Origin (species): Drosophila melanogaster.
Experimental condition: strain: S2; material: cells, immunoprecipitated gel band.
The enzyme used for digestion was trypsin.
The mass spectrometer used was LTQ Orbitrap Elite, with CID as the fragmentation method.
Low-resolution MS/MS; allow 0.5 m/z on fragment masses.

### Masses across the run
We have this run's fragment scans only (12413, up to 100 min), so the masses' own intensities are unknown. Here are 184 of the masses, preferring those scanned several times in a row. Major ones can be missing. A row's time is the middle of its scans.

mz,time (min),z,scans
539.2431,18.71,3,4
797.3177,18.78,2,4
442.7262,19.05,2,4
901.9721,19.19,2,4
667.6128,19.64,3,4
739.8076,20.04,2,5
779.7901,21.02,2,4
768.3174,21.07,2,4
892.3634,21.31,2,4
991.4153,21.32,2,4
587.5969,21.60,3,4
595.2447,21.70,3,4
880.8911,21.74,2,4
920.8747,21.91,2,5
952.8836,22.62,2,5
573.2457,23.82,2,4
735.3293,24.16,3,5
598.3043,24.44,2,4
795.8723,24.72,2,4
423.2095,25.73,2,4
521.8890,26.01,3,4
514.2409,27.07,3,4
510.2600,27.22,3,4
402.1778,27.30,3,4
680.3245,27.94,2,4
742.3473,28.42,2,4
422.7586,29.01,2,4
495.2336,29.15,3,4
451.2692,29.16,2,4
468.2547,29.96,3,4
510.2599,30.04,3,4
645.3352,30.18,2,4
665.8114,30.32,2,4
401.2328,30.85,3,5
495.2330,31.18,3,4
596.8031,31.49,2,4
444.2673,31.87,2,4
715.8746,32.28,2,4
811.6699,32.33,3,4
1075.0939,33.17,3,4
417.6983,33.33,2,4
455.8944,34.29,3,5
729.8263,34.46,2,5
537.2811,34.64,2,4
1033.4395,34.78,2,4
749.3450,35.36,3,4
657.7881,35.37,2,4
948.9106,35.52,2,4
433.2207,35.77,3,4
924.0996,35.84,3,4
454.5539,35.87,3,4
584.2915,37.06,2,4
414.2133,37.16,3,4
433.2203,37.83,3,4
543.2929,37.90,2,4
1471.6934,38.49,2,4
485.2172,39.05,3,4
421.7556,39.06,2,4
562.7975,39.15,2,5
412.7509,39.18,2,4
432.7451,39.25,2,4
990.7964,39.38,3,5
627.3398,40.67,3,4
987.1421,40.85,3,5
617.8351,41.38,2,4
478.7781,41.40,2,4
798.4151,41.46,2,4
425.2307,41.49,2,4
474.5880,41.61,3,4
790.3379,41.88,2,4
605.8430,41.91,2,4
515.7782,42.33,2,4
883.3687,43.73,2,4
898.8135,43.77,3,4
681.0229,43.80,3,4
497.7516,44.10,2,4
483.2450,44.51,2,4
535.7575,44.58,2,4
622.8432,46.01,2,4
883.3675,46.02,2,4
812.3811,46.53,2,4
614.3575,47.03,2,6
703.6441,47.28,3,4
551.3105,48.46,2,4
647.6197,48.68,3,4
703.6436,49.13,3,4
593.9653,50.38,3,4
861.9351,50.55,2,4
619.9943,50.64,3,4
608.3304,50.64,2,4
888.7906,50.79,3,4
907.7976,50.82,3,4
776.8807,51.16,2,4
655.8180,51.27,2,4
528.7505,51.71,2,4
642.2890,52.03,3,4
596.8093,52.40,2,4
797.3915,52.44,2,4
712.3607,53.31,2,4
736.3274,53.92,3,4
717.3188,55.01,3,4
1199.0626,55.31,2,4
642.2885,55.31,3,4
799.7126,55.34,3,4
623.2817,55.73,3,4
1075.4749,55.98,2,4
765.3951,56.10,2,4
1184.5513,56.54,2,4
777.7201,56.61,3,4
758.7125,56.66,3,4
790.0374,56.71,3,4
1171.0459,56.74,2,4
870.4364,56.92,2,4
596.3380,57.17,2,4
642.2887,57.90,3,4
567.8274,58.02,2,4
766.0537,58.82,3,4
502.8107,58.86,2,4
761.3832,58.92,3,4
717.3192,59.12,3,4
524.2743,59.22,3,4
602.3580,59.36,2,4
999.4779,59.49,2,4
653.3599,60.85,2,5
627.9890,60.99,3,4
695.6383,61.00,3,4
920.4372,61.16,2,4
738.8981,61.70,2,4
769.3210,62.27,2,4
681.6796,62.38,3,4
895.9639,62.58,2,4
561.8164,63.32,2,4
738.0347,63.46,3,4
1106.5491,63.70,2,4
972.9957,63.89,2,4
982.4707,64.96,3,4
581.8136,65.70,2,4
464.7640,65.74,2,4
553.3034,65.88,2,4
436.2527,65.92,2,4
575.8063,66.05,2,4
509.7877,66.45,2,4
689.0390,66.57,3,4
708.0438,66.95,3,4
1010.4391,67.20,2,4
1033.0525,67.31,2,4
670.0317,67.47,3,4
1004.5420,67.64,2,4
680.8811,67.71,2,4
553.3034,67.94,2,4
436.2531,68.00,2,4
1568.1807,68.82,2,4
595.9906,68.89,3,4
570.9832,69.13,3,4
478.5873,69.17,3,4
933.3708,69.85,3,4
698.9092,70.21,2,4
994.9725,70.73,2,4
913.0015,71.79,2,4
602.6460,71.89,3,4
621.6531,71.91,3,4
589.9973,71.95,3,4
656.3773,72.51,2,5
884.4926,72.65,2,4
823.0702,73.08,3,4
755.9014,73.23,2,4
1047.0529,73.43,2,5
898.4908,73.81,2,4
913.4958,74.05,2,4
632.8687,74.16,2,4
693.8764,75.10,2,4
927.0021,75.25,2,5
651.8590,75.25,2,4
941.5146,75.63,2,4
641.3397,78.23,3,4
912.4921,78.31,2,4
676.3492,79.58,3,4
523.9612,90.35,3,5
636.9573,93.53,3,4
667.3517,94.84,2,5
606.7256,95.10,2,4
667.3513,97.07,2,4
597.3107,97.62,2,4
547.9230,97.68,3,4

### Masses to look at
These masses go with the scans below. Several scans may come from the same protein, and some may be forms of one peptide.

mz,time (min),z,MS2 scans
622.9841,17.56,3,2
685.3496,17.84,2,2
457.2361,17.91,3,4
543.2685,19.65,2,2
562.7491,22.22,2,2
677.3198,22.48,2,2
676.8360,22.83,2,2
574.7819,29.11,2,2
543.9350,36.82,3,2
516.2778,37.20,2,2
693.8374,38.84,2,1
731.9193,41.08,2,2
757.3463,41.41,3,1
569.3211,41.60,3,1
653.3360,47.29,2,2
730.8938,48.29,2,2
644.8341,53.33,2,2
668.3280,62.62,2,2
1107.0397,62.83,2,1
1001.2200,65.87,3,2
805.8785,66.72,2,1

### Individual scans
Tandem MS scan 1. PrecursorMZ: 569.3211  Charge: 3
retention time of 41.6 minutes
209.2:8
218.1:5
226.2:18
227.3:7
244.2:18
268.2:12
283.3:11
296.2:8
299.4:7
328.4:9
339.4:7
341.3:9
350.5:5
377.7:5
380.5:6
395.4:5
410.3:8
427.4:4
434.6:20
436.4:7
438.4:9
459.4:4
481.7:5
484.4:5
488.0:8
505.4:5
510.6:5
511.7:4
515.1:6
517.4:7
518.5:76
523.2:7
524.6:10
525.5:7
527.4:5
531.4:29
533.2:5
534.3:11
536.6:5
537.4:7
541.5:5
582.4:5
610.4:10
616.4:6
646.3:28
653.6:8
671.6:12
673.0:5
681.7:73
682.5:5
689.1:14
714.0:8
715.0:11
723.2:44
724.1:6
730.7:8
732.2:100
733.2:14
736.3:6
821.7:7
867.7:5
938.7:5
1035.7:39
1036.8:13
Fragment annotation: y2+ (218.1), b2-H2O+ (226.2), b2+ (244.2), b3-NH3+ (328.4), y4-NH3+ (427.4), y8++ (434.6), y10++ (518.5), y16+++ (531.4), b6-H2O+ (582.4), y12++ (610.4), y6+ (616.4), y13++ (646.3), b7-H2O+ (653.6), b7+ (671.6), y14++ (681.7), y15-H2O++ (723.2), y7+ (730.7), y15++ (732.2), y8+ (867.7), y9+ (938.7), y10+ (1035.7), y10+ M+1 (1036.8)
Best match: DKTAALAPAHNTALLAK
Match probability: 99%
Source protein: LP18708p (nocte, Q9W2U7)

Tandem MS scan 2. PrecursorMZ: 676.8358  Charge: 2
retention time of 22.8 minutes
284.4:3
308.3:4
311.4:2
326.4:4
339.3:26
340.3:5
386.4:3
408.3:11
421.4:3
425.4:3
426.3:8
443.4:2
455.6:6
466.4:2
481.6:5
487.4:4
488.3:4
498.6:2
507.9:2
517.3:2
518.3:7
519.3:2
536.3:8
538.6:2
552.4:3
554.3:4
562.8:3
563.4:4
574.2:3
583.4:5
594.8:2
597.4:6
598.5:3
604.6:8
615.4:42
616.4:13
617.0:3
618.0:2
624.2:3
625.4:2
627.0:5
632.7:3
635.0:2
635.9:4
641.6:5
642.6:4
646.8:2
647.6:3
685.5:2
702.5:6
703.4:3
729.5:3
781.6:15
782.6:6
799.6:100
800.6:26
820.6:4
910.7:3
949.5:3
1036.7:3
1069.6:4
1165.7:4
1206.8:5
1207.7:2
Fragment annotation: y2+ (284.4), a3+ (311.4), b3+ (339.3), b4-H2O+ (408.3), y3+ (421.4), b4+ (426.3), y9++ (507.9), y4+ (518.3), y4+ M+1 (519.3), b5-H2O+ (536.3), b5+ (554.3), y5-H2O+ (597.4), y5+ (615.4), y5+ M+1 (616.4), y6-NH3+ (685.5), y6+ (702.5), y6+ M+1 (703.4), y7-H2O+ (781.6), y7+ (799.6), y7+ M+1 (800.6), b10+ (1069.6)
Best match: (-17.03)-QVQSQPSPPHHK
Match probability: 99%
Source protein: LP18708p (nocte, Q9W2U7)

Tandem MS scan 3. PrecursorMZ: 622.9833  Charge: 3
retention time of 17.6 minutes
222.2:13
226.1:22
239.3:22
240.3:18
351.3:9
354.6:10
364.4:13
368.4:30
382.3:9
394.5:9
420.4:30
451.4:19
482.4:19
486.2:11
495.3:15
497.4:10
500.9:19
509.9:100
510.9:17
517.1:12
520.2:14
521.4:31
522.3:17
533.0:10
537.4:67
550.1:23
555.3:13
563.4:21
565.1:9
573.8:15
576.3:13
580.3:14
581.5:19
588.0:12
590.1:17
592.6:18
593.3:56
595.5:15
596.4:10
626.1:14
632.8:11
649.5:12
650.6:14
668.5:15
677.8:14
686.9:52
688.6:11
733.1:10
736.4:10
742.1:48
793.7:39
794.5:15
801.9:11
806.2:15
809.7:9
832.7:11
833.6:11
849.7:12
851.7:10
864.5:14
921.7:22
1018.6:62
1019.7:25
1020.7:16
Fragment annotation: b2-H2O+ (222.2), b3-NH3+ (351.3), b3+ (368.4), y4+ (420.4), y11++ (509.9), y5+ (521.4), y6+ (649.5), y7+ (736.4), y8+ (793.7), y8+ M+1 (794.5), b7+ (849.7), y9+ (864.5), y10+ (921.7), y11+ (1018.6), y11+ M+1 (1019.7)
Best match: (-17.03)-QQQQKPKPGAGSQTGSTR
Match probability: 99%
Source protein: La-related protein 1 (larp, Q9VAW5)

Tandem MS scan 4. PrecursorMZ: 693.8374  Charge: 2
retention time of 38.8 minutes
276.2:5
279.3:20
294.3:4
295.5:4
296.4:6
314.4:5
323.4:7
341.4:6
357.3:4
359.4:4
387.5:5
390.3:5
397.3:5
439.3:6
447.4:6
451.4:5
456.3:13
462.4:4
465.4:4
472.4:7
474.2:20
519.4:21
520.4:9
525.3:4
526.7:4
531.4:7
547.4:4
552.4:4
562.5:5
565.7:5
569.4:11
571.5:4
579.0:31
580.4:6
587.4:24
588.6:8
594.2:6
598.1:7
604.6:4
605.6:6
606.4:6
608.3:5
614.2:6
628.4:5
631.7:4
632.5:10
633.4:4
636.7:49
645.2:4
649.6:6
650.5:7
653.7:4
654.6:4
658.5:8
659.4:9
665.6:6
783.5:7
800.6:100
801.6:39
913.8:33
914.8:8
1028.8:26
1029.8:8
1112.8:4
Fragment annotation: y2+ (276.2), b3-H2O+ (341.4), b3+ (359.4), b4-H2O+ (456.3), y4+ (462.4), b4+ (474.2), y5+ (519.4), y5+ M+1 (520.4), b5-H2O+ (569.4), y11++ (579.0), b5+ (587.4), b5+ M+1 (588.6), y6+ (632.5), y6+ M+1 (633.4), y12++ (636.7), y8-NH3+ (783.5), y8+ (800.6), y8+ M+1 (801.6), y9+ (913.8), y9+ M+1 (914.8), y10+ (1028.8), y10+ M+1 (1029.8)
Best match: DDKDLPALGGEEK
Match probability: 99%
Source protein: LP18708p (nocte, Q9W2U7)

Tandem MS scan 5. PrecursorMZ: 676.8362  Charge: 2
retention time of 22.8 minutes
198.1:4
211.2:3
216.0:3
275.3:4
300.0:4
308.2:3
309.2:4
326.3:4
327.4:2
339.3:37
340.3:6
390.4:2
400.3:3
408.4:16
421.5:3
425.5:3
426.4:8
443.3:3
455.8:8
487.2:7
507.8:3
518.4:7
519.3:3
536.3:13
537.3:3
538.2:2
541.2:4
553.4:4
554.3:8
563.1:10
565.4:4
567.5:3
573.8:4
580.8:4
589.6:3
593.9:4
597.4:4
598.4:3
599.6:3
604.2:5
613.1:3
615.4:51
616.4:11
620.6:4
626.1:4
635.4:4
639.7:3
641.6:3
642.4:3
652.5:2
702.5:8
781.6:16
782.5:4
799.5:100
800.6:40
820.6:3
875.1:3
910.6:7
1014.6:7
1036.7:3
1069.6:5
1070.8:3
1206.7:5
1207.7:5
The same precursor as scan 2 and at about the same time. Recurring here: that scan's b5+, b10+, y3+, y4+, y5+, y6+, y7+ and y9++.
Fragment annotation: b2+ (211.2), b3+ (339.3), y7++ (400.3), b4-H2O+ (408.4), y3+ (421.5), b4+ (426.4), y9++ (507.8), y4+ (518.4), y4+ M+1 (519.3), b5-H2O+ (536.3), b5+ (554.3), y10-H2O++ (563.1), y5-H2O+ (597.4), y5+ (615.4), y5+ M+1 (616.4), y6+ (702.5), y7-H2O+ (781.6), y7+ (799.5), y7+ M+1 (800.6), y8-NH3+ (910.6), y9+ (1014.6), b10+ (1069.6), b10+ M+1 (1070.8), b11+ (1206.7)
Best match: (-17.03)-QVQSQPSPPHHK
Match probability: 99%
Source protein: LP18708p (nocte, Q9W2U7)

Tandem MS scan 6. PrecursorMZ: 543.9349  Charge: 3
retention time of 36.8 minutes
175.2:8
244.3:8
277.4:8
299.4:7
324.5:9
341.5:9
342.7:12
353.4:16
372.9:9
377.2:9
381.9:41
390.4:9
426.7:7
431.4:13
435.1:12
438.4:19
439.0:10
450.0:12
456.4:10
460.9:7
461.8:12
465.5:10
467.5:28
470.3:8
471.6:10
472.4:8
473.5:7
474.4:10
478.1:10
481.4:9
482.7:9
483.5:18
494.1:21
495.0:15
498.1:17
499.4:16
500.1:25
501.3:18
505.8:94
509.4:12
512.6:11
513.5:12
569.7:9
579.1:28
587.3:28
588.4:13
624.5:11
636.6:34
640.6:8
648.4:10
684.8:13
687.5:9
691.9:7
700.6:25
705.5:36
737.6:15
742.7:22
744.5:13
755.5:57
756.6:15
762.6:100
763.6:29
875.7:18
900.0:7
Relative to scan 4, the neutral mass is about 243.12 Da heavier. The peaks in common include that scan's b4+. Moved by the same mass, divided by the ion's charge: scan 4's y4+ to 705.5 (y6+ here), y5+ to 762.6 (y7+ here), y6+ to 875.7 (y8+ here), y11++ to 700.6 (y13++ here).
Fragment annotation: y2-H2O+ (244.3), y7++ (381.9), y3+ (390.4), b8++ (435.1), y8++ (438.4), b4+ (474.4), y14+++ (505.8), y11++ (579.1), y12++ (636.6), y5+ (648.4), y6-H2O+ (687.5), y13++ (700.6), y6+ (705.5), b14++ (742.7), b7+ (755.5), b7+ M+1 (756.6), y7+ (762.6), y7+ M+1 (763.6), y8+ (875.7)
Best match: DDKDLPALGGEEKDK
Match probability: 99%
Source protein: LP18708p (nocte, Q9W2U7)

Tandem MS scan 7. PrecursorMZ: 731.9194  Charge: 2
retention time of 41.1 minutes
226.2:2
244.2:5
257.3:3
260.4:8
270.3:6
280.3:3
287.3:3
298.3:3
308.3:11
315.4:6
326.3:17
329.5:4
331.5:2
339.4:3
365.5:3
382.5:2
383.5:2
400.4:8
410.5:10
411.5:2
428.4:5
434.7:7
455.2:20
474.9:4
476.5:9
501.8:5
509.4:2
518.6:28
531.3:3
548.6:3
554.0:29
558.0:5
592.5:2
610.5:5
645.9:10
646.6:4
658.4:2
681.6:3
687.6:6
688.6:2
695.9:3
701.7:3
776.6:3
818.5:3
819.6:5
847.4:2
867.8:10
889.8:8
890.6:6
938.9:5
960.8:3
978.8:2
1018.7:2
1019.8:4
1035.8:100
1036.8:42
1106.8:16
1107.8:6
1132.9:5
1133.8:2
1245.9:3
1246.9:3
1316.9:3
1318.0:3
Compared with scan 1, the neutral mass is about 243.12 Da lighter. The peaks in common include scan 1's y8+, y10+, y10++, y13++ and y14++. Moved by the same mass: scan 1's b7+ to 428.4 (b5+ here).
Fragment annotation: b3-H2O+ (226.2), b3+ (244.2), a4+ (329.5), y3+ (331.5), b4-H2O+ (339.4), a5+ (400.4), b5-H2O+ (410.5), b5-H2O+ M+1 (411.5), b5+ (428.4), y10++ (518.6), y11++ (554.0), y13++ (645.9), y14++ (681.6), a9+ (819.6), y8+ (867.8), y10-NH3+ (1018.7), b11+ (1019.8), y10+ (1035.8), y10+ M+1 (1036.8), y11+ (1106.8), y11+ M+1 (1107.8), b12+ (1132.9), b12+ M+1 (1133.8), b13+ (1245.9), b13+ M+1 (1246.9), b14+ (1316.9), b14+ M+1 (1318.0)
Best match: TAALAPAHNTALLAK
Match probability: 99%
Source protein: LP18708p (nocte, Q9W2U7)

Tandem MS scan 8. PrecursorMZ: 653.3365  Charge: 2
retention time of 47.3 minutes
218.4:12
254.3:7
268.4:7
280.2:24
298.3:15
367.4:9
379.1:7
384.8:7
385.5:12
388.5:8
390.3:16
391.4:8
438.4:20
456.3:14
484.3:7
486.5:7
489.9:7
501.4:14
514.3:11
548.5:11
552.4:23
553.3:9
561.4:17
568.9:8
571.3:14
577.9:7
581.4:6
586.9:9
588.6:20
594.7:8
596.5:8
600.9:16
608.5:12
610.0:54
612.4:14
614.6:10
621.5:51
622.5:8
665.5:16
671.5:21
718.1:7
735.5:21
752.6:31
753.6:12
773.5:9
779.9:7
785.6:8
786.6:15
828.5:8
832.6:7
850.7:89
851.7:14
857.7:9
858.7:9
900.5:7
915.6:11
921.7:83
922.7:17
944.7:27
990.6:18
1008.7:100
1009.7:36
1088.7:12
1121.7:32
Fragment annotation: y2+ (218.4), b3-H2O+ (280.2), b3+ (298.3), b4-H2O+ (367.4), b4+ (385.5), y4+ (388.5), b5-H2O+ (438.4), b5+ (456.3), y5-NH3+ (484.3), y5+ (501.4), y11++ (561.4), b6+ (571.3), y6+ (588.6), y12++ (610.0), y7+ (735.5), y8-H2O+ (832.6), y8+ (850.7), y8+ M+1 (851.7), b9-H2O+ (900.5), y9+ (921.7), y9+ M+1 (922.7), y10-H2O+ (990.6), y10+ (1008.7), y10+ M+1 (1009.7), b11+ (1088.7), y11+ (1121.7)
Best match: SPLSADM(+15.99)SLGLAK
Match probability: 99%
Source protein: LP18708p (nocte, Q9W2U7)

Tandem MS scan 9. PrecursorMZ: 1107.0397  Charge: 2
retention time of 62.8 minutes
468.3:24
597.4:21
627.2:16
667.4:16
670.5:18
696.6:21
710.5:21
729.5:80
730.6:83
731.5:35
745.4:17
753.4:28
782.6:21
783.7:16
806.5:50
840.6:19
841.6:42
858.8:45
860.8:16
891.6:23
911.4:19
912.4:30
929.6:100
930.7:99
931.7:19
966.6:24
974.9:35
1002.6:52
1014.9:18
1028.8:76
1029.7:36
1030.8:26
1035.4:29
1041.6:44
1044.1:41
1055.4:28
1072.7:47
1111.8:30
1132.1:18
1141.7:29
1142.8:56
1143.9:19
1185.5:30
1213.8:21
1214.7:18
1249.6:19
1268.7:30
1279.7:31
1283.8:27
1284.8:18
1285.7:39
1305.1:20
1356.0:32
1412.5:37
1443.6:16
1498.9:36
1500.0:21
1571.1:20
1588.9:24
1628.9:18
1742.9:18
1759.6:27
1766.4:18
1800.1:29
Fragment annotation: b8-NH3+ (627.2), y6+ (729.5), y7-H2O+ (840.6), b11-H2O+ (841.6), y7+ (858.8), b12-H2O+ or y8-NH3+ (912.4), y8+ (929.6), y22++ (1014.9), y9+ (1028.8), y9+ M+1 (1029.7), b14+ (1072.7), y10+ (1141.7), y12+ (1283.8), b17+ (1356.0), y15+ (1498.9), y15+ M+1 (1500.0)
Best match: NAASAGN(+0.98)GAGSAAALVAEPEGIWK
Match probability: 75%
Alternative assignments: N(+0.98)AASAGNGAGSAAALVAEPEGIWK (confidence 10%)
Source protein: La-related protein 1 (larp, Q9VAW5)

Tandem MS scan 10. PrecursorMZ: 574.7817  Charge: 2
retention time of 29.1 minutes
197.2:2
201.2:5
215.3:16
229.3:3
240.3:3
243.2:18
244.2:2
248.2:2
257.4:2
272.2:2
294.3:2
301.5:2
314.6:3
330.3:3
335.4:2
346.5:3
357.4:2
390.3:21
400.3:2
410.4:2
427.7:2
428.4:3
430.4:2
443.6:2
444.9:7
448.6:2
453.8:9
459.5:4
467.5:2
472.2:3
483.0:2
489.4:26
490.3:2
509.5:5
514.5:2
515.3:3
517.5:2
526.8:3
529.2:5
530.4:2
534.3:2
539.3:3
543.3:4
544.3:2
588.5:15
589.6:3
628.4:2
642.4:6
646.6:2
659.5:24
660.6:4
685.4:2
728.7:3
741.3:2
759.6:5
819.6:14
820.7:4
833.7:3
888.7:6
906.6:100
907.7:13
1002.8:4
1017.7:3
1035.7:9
Fragment annotation: a2+ (215.3), b2+ (243.2), b3+ (330.3), y4+ (390.3), y8++ (410.4), y9++ (453.8), b4-H2O+ (472.2), y5+ (489.4), b5-H2O+ (543.3), y6+ (588.5), y6+ M+1 (589.6), y7+ (659.5), b7+ (759.6), y8+ (819.6), y8+ M+1 (820.7), y9+ (906.6), y9+ M+1 (907.7), b10+ (1002.8), y10+ (1035.7)
Best match: IESC(+57.02)AVVGGEK
Match probability: 99%
Source protein: LP18708p (nocte, Q9W2U7)

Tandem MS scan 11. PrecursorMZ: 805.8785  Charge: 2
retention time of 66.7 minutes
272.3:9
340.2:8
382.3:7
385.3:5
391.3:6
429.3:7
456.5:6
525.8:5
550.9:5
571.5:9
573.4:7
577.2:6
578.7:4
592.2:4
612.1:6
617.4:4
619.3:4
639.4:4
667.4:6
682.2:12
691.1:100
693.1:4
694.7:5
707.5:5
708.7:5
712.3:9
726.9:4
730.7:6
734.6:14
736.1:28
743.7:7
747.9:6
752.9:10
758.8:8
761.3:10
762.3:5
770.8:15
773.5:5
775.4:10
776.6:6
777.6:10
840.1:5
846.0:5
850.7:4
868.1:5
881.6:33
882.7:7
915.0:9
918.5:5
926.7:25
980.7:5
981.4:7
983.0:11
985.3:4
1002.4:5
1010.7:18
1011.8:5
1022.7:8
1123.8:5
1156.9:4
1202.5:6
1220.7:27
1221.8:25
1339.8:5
Fragment annotation: y2+ (272.3), y3+ (385.3), b3+ (391.3), y4+ (456.5), y5+ (571.5), a5+ (573.4), y11-H2O++ (682.2), y11++ (691.1), y6+ (734.6), y7+ (881.6), y7+ M+1 (882.7), y8+ (1010.7), y8+ M+1 (1011.8), y9+ (1123.8), y10+ (1220.7), y10+ M+1 (1221.8), b11+ (1339.8)
Best match: TEC(+57.02)PLEFYDALPR
Match probability: 99%
Source protein: Endoribonuclease Dcr-2 (Dcr-2, A1ZAW0)

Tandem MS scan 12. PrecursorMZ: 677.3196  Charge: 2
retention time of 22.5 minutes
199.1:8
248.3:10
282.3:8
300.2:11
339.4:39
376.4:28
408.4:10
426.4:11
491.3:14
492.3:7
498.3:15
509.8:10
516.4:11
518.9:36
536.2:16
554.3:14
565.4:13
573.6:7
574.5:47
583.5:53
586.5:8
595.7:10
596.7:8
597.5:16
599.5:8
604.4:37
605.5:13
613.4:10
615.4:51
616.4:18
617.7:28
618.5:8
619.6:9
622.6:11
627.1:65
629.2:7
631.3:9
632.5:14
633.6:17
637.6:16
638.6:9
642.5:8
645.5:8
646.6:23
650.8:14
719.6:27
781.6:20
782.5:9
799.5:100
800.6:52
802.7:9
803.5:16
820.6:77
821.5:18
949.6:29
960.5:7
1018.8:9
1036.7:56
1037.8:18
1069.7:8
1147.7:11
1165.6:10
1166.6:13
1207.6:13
Fragment annotation: y2+ (248.3), b3-H2O+ (300.2), y3+ (376.4), y4+ (491.3), b5-H2O+ (516.4), y9++ (518.9), y10-H2O++ (574.5), y10++ (583.5), y5-H2O+ (586.5), y5+ or b11++ (604.4), y11++ (627.1), y6+ (719.6), y7-NH3+ (803.5), y7+ (820.6), y7+ M+1 (821.5), y8+ (949.6), b9-H2O+ (960.5), y9+ (1036.7), y9+ M+1 (1037.8), y10+ (1165.6), b11+ (1207.6)
Best match: TSESETDLDKTK
Match probability: 99%
Source protein: LP18708p (nocte, Q9W2U7)

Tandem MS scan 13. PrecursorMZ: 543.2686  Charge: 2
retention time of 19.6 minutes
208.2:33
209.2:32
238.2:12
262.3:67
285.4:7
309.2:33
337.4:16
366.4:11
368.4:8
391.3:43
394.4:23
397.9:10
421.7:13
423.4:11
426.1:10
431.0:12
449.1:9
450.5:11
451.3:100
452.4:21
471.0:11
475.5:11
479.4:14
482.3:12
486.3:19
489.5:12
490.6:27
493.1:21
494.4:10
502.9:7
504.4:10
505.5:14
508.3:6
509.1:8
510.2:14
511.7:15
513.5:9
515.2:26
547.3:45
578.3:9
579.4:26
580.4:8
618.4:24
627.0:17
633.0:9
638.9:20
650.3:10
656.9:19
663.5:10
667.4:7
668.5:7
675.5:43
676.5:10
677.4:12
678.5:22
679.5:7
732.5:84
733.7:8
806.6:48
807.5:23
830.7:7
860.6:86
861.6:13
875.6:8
Fragment annotation: b2-H2O+ (208.2), y2+ (262.3), b4-NH3+ (337.4), y3+ (391.3), y10++ (431.0), y11++ (479.4), y5+ (547.3), b8-H2O+ (578.3), b8-NH3+ (579.4), b8-NH3+ M+1 (580.4), y6+ (618.4), a9+ (667.4), y7+ (675.5), y7+ M+1 (676.5), b9-NH3+ (678.5), b9-NH3+ M+1 (679.5), y8+ (732.5), y10+ (860.6), y10+ M+1 (861.6)
Best match: QPGAGGAGVESR
Match probability: 99%
Source protein: La-related protein 1 (larp, Q9VAW5)

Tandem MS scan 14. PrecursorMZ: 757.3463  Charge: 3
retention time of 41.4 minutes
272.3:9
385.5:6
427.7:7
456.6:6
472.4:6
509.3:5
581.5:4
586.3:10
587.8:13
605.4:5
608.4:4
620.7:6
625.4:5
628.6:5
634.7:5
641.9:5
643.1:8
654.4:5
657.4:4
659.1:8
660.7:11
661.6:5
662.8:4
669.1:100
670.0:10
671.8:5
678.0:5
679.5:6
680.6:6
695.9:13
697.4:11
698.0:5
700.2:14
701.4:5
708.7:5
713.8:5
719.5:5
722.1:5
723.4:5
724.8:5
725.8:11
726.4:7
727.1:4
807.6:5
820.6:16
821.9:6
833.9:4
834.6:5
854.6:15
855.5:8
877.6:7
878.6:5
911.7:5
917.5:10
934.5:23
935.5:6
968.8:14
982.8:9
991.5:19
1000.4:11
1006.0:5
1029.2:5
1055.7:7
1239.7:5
Fragment annotation: y2+ (272.3), y3+ (385.5), y4+ (472.4), y5+ (586.3), b12++ (608.4), y13++ (620.7), b6+ (657.4), y14++ (669.1), b14++ (680.6), y15++ (697.4), y16++ (725.8), y17++ (807.6), b7+ (820.6), y8+ (854.6), y8+ M+1 (855.5), b8+ (877.6), b8+ M+1 (878.6), y9+ (911.7), b9-NH3+ (917.5), b9+ (934.5), b9+ M+1 (935.5), y10+ (968.8), b21++ (1000.4), y11+ (1055.7), y13+ (1239.7)
Best match: SHNFGNYGGPPSSGGPGNNSLPR
Match probability: 99%
Source protein: Protein encore (enc, Q8MSX1)

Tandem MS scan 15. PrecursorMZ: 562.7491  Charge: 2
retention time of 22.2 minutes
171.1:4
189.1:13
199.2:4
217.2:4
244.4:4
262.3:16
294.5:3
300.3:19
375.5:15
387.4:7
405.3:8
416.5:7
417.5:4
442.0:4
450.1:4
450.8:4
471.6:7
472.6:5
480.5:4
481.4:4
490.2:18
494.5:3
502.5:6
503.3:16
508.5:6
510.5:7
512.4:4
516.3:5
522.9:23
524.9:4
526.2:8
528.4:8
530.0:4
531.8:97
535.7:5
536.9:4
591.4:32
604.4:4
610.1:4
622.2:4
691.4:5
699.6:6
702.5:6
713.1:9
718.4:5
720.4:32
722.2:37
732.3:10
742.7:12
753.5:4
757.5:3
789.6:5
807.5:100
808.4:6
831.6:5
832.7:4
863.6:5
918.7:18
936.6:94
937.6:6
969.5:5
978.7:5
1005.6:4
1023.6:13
Against scan 12, the neutral mass is about 229.14 Da lighter. Moved by the same mass: scan 12's y4+ to 262.3 (y2+ here), y6+ to 490.2 (y4+ here), y7+ to 591.4 (y5+ here), y8+ to 720.4 (y6+ here), y9+ to 807.5 (y7+ here).
Fragment annotation: b2-H2O+ (171.1), b2+ (189.1), y2+ (262.3), b3-H2O+ (300.3), y3+ (375.5), b4-H2O+ (387.4), b4+ (405.3), y4+ (490.2), y9-H2O++ (503.3), y9++ (512.4), b5-H2O+ (516.3), y5+ (591.4), y6-H2O+ (702.5), y6+ (720.4), b7-H2O+ (732.3), y7-H2O+ (789.6), y7+ (807.5), y7+ M+1 (808.4), b8+ (863.6), y8+ (936.6), y8+ M+1 (937.6), y9-H2O+ (1005.6), y9+ (1023.6)
Best match: TSESETDLDK
Match probability: 99%
Source protein: LP18708p (nocte, Q9W2U7)

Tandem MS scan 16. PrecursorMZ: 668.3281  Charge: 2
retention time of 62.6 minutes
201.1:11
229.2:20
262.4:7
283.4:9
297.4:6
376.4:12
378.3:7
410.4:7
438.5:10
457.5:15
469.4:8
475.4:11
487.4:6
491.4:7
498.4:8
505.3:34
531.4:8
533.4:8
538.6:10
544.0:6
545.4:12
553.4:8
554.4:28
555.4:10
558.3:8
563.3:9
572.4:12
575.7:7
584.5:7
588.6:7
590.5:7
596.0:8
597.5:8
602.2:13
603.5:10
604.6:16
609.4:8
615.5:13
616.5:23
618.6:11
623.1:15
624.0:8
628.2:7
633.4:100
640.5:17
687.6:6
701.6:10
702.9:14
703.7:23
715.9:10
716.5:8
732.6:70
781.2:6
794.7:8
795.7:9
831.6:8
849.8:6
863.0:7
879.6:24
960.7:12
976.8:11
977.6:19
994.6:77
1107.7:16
Fragment annotation: a2+ (201.1), b2+ (229.2), y2+ (262.4), y3+ (376.4), b4+ (457.5), y4-H2O+ (487.4), y4+ (505.3), y9++ (554.4), b5+ (604.6), y5-H2O+ (615.5), y5-NH3+ (616.5), y5+ (633.4), b6+ (703.7), y6+ (732.6), b7+ (831.6), y7+ (879.6), b8+ (960.7), y8-NH3+ (977.6), y8+ (994.6), y9+ (1107.7)
Best match: DLIDFVQENSR
Match probability: 99%
Source protein: Protein encore (enc, Q8MSX1)

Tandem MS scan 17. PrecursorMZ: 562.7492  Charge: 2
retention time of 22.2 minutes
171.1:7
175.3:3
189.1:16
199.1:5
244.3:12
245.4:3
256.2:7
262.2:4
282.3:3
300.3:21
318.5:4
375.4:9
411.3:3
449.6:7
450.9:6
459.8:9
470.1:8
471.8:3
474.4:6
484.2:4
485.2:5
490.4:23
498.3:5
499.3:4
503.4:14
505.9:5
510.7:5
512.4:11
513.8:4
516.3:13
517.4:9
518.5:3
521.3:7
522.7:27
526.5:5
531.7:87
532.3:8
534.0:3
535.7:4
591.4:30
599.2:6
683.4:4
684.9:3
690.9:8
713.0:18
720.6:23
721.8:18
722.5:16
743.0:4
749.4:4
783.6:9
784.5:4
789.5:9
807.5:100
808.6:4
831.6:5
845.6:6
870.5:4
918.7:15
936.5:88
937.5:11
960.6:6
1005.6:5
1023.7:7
The same precursor as scan 15 and at about the same time. The peaks in common include that scan's y3+, y4+, y5+, y6+, y7+, y8+, y9+ and y9++.
Fragment annotation: b2-H2O+ (171.1), b2+ (189.1), y2-H2O+ (244.3), y2+ (262.2), b3-H2O+ (300.3), y3+ (375.4), y8-H2O++ (459.8), y4+ (490.4), y9-H2O++ (503.4), y9++ (512.4), b5-H2O+ (516.3), y5+ (591.4), y6+ (720.6), y7-H2O+ (789.5), y7+ (807.5), y7+ M+1 (808.6), y8+ (936.5), y8+ M+1 (937.5), b9-H2O+ (960.6), y9-H2O+ (1005.6), y9+ (1023.7)
Best match: TSESETDLDK
Match probability: 99%
Source protein: LP18708p (nocte, Q9W2U7)

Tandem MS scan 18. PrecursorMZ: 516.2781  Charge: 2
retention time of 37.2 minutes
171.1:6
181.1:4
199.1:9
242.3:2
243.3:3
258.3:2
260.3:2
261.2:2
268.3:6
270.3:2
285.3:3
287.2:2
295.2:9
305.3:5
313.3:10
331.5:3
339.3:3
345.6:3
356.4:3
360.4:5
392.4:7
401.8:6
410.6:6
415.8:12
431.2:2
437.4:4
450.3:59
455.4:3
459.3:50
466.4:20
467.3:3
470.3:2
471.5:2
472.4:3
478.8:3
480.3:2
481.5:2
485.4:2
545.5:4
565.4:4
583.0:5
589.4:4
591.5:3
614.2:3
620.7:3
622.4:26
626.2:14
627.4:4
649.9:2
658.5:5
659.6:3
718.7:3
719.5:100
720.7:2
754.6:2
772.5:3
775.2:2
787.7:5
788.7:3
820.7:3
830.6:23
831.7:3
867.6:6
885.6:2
Fragment annotation: y2-H2O+ (242.3), y2+ (260.3), a4+ (285.3), b4-H2O+ (295.2), b4+ (313.3), y9-H2O++ or b6-NH3+ (450.3), y9++ (459.3), y5+ (565.4), b8-H2O+ (591.5), y6+ (622.4), y7+ (719.5), y7+ M+1 (720.7), b9-H2O+ (754.6), b9+ (772.5), y8+ (820.7), b10-H2O+ (867.6), b10+ (885.6)
Best match: GGPTPGAAYLK
Match probability: 99%
Source protein: LP18708p (nocte, Q9W2U7)

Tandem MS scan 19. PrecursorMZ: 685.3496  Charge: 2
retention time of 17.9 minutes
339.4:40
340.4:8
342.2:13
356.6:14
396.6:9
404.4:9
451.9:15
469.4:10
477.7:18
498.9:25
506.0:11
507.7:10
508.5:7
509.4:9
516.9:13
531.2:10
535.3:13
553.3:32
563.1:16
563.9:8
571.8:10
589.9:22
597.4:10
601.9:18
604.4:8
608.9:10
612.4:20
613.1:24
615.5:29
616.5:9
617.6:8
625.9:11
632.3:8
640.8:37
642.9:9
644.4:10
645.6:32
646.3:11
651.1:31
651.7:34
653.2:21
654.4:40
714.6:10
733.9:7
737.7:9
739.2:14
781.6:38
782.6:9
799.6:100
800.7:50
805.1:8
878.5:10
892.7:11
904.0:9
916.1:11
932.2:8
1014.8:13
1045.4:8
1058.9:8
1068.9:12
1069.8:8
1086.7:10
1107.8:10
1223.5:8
Against scan 5, the neutral mass is about 17.03 Da heavier. Recurring here: scan 5's y5+, y7+ and y9+. Moved by the same mass: that scan's b3+ to 356.6, b10+ to 1086.7.
Fragment annotation: b3-NH3+ (339.4), b3+ (356.6), y3-NH3+ (404.4), b5-H2O+ (553.3), y5-H2O+ (597.4), y5+ (615.5), y5+ M+1 (616.5), y7+ (799.6), y7+ M+1 (800.7), y9+ (1014.8), b10+ (1086.7)
Best match: QVQSQPSPPHHK
Match probability: 99%
Source protein: LP18708p (nocte, Q9W2U7)

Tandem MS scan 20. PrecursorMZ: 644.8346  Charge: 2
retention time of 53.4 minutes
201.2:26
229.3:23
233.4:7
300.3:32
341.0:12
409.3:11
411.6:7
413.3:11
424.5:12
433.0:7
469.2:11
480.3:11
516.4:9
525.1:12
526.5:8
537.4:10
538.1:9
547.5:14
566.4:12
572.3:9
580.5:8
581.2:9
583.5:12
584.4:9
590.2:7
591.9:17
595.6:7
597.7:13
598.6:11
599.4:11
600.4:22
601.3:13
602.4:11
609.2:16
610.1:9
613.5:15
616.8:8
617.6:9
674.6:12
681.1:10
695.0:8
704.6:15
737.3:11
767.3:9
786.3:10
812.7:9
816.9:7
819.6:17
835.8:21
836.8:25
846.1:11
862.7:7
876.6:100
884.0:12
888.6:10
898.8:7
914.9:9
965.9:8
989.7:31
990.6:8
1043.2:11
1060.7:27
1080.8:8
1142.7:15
Fragment annotation: a2+ (201.2), b2+ (229.3), b3+ (300.3), b4+ (413.3), y6+ (704.6), y7+ (819.6), y8+ (876.6), y9+ (989.7), y9+ M+1 (990.6), y10+ (1060.7), b11+ (1142.7)
Best match: DLALGDEESLVK
Match probability: 99%
Source protein: Endoribonuclease Dcr-2 (Dcr-2, A1ZAW0)

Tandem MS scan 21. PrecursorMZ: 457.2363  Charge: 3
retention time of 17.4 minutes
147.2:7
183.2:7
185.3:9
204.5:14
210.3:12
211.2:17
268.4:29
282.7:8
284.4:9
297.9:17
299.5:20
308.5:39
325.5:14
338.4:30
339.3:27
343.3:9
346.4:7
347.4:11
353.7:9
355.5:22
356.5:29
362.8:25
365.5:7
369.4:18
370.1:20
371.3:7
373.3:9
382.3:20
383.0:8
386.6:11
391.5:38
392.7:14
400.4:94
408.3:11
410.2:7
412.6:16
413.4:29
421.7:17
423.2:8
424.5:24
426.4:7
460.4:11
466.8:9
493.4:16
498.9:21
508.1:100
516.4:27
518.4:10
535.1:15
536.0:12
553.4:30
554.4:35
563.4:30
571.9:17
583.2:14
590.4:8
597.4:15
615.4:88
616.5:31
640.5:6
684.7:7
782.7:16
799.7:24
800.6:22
Same neutral mass as scan 19, at another charge and at about the same time. Shared peaks include that scan's b3+, y5+ and y7+.
Fragment annotation: y1+ (147.2), b2-H2O+ (210.3), y2+ (284.4), y5++ (308.5), b3-H2O+ (338.4), b3+ (356.5), y7-H2O++ (391.5), y7++ (400.4), b4-NH3+ (426.4), y9++ (508.1), y4+ (518.4), b5-H2O+ (553.4), b5-NH3+ (554.4), y10++ (571.9), y5+ (615.4), y5+ M+1 (616.5), y7+ (799.7)
Best match: QVQSQPSPPHHK
Match probability: 99%
Source protein: LP18708p (nocte, Q9W2U7)

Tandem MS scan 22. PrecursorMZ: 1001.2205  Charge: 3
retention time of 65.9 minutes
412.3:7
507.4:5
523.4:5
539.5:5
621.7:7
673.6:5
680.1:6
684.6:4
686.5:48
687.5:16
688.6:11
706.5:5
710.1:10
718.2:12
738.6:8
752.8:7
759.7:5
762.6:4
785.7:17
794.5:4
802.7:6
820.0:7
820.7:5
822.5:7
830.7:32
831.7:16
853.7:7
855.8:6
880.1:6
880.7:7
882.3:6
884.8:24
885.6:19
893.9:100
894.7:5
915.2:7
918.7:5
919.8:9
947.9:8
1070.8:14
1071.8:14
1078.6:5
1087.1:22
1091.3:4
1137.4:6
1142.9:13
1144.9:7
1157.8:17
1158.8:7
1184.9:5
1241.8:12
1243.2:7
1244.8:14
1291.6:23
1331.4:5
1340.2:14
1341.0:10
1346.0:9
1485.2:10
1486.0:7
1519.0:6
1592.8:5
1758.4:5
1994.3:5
Fragment annotation: b16-H2O++ (684.6), y7+ (686.5), y7+ M+1 (687.5), y8+ (785.7), a9+ (802.7), b9+ (830.7), b9+ M+1 (831.7), y9+ (884.8), y30+++ (893.9), y11+ (1070.8), y24++ (1087.1), b13+ (1142.9), y12+ or y26++ (1157.8), b14+ (1241.8), y13+ (1244.8), y29++ (1291.6), y14+ (1346.0), b17+ (1485.2), b17+ M+1 (1486.0), b20+ (1758.4)
Best match: LPLPPGLAAPGSAVGSVTATSSSVVVPGAADKK
Match probability: 90%
Source protein: LP18708p (nocte, Q9W2U7)

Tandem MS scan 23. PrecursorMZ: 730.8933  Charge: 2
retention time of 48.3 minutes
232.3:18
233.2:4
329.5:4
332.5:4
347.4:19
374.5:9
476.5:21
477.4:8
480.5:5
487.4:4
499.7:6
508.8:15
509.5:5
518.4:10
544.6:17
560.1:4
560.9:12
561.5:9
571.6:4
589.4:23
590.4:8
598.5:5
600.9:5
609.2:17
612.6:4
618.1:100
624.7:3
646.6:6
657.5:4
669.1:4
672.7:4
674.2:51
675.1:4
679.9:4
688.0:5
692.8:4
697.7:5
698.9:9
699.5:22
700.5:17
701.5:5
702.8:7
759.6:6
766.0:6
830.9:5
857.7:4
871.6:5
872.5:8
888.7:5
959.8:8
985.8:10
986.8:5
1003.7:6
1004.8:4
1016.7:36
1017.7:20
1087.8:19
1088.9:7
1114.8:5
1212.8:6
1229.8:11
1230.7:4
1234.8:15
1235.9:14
Fragment annotation: none made
Best match: unidentified

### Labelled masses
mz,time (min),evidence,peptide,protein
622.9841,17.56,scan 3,(-17.03)-QQQQKPKPGAGSQTGSTR,larp
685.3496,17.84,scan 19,QVQSQPSPPHHK,nocte
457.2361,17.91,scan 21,QVQSQPSPPHHK,nocte
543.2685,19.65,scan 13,QPGAGGAGVESR,larp
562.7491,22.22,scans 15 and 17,TSESETDLDK,nocte
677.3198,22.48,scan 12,TSESETDLDKTK,nocte
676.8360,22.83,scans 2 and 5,(-17.03)-QVQSQPSPPHHK,nocte
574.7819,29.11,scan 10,IESC(+57.02)AVVGGEK,nocte
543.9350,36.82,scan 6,DDKDLPALGGEEKDK,nocte
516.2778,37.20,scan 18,GGPTPGAAYLK,nocte
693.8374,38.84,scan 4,DDKDLPALGGEEK,nocte
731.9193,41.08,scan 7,TAALAPAHNTALLAK,nocte
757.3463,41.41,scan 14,SHNFGNYGGPPSSGGPGNNSLPR,enc
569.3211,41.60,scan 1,DKTAALAPAHNTALLAK,nocte
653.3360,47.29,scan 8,SPLSADM(+15.99)SLGLAK,nocte
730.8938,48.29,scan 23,unknown,-
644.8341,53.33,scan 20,DLALGDEESLVK,Dcr-2
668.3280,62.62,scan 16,DLIDFVQENSR,enc
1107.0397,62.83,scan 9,NAASAGN(+0.98)GAGSAAALVAEPEGIWK (site uncertain),larp
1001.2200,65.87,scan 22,LPLPPGLAAPGSAVGSVTATSSSVVVPGAADKK,nocte
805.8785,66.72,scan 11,TEC(+57.02)PLEFYDALPR,Dcr-2

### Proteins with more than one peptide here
- Scans 1, 2, 4, 5, 6, 7, 8, 10, 12, 15, 17, 18, 19, 21 and 22: 11 peptides of LP18708p (nocte, Q9W2U7). These scans cover residues 1240-1251, 1267-1296, 1307-1339, 1341-1351, 2049-2059 and 2077-2101 of its 2309 residues.
- Scans 3, 9 and 13: 3 peptides of La-related protein 1 (larp, Q9VAW5). These scans cover residues 579-590, 942-965 and 1620-1637 of its 1673 residues.
- Scans 11 and 20: 2 peptides of Endoribonuclease Dcr-2 (Dcr-2, A1ZAW0). These scans cover residues 707-719 and 1309-1320 of its 1722 residues.
- Scans 14 and 16: 2 peptides of Protein encore (enc, Q8MSX1). These scans cover residues 453-463 and 639-661 of its 1818 residues.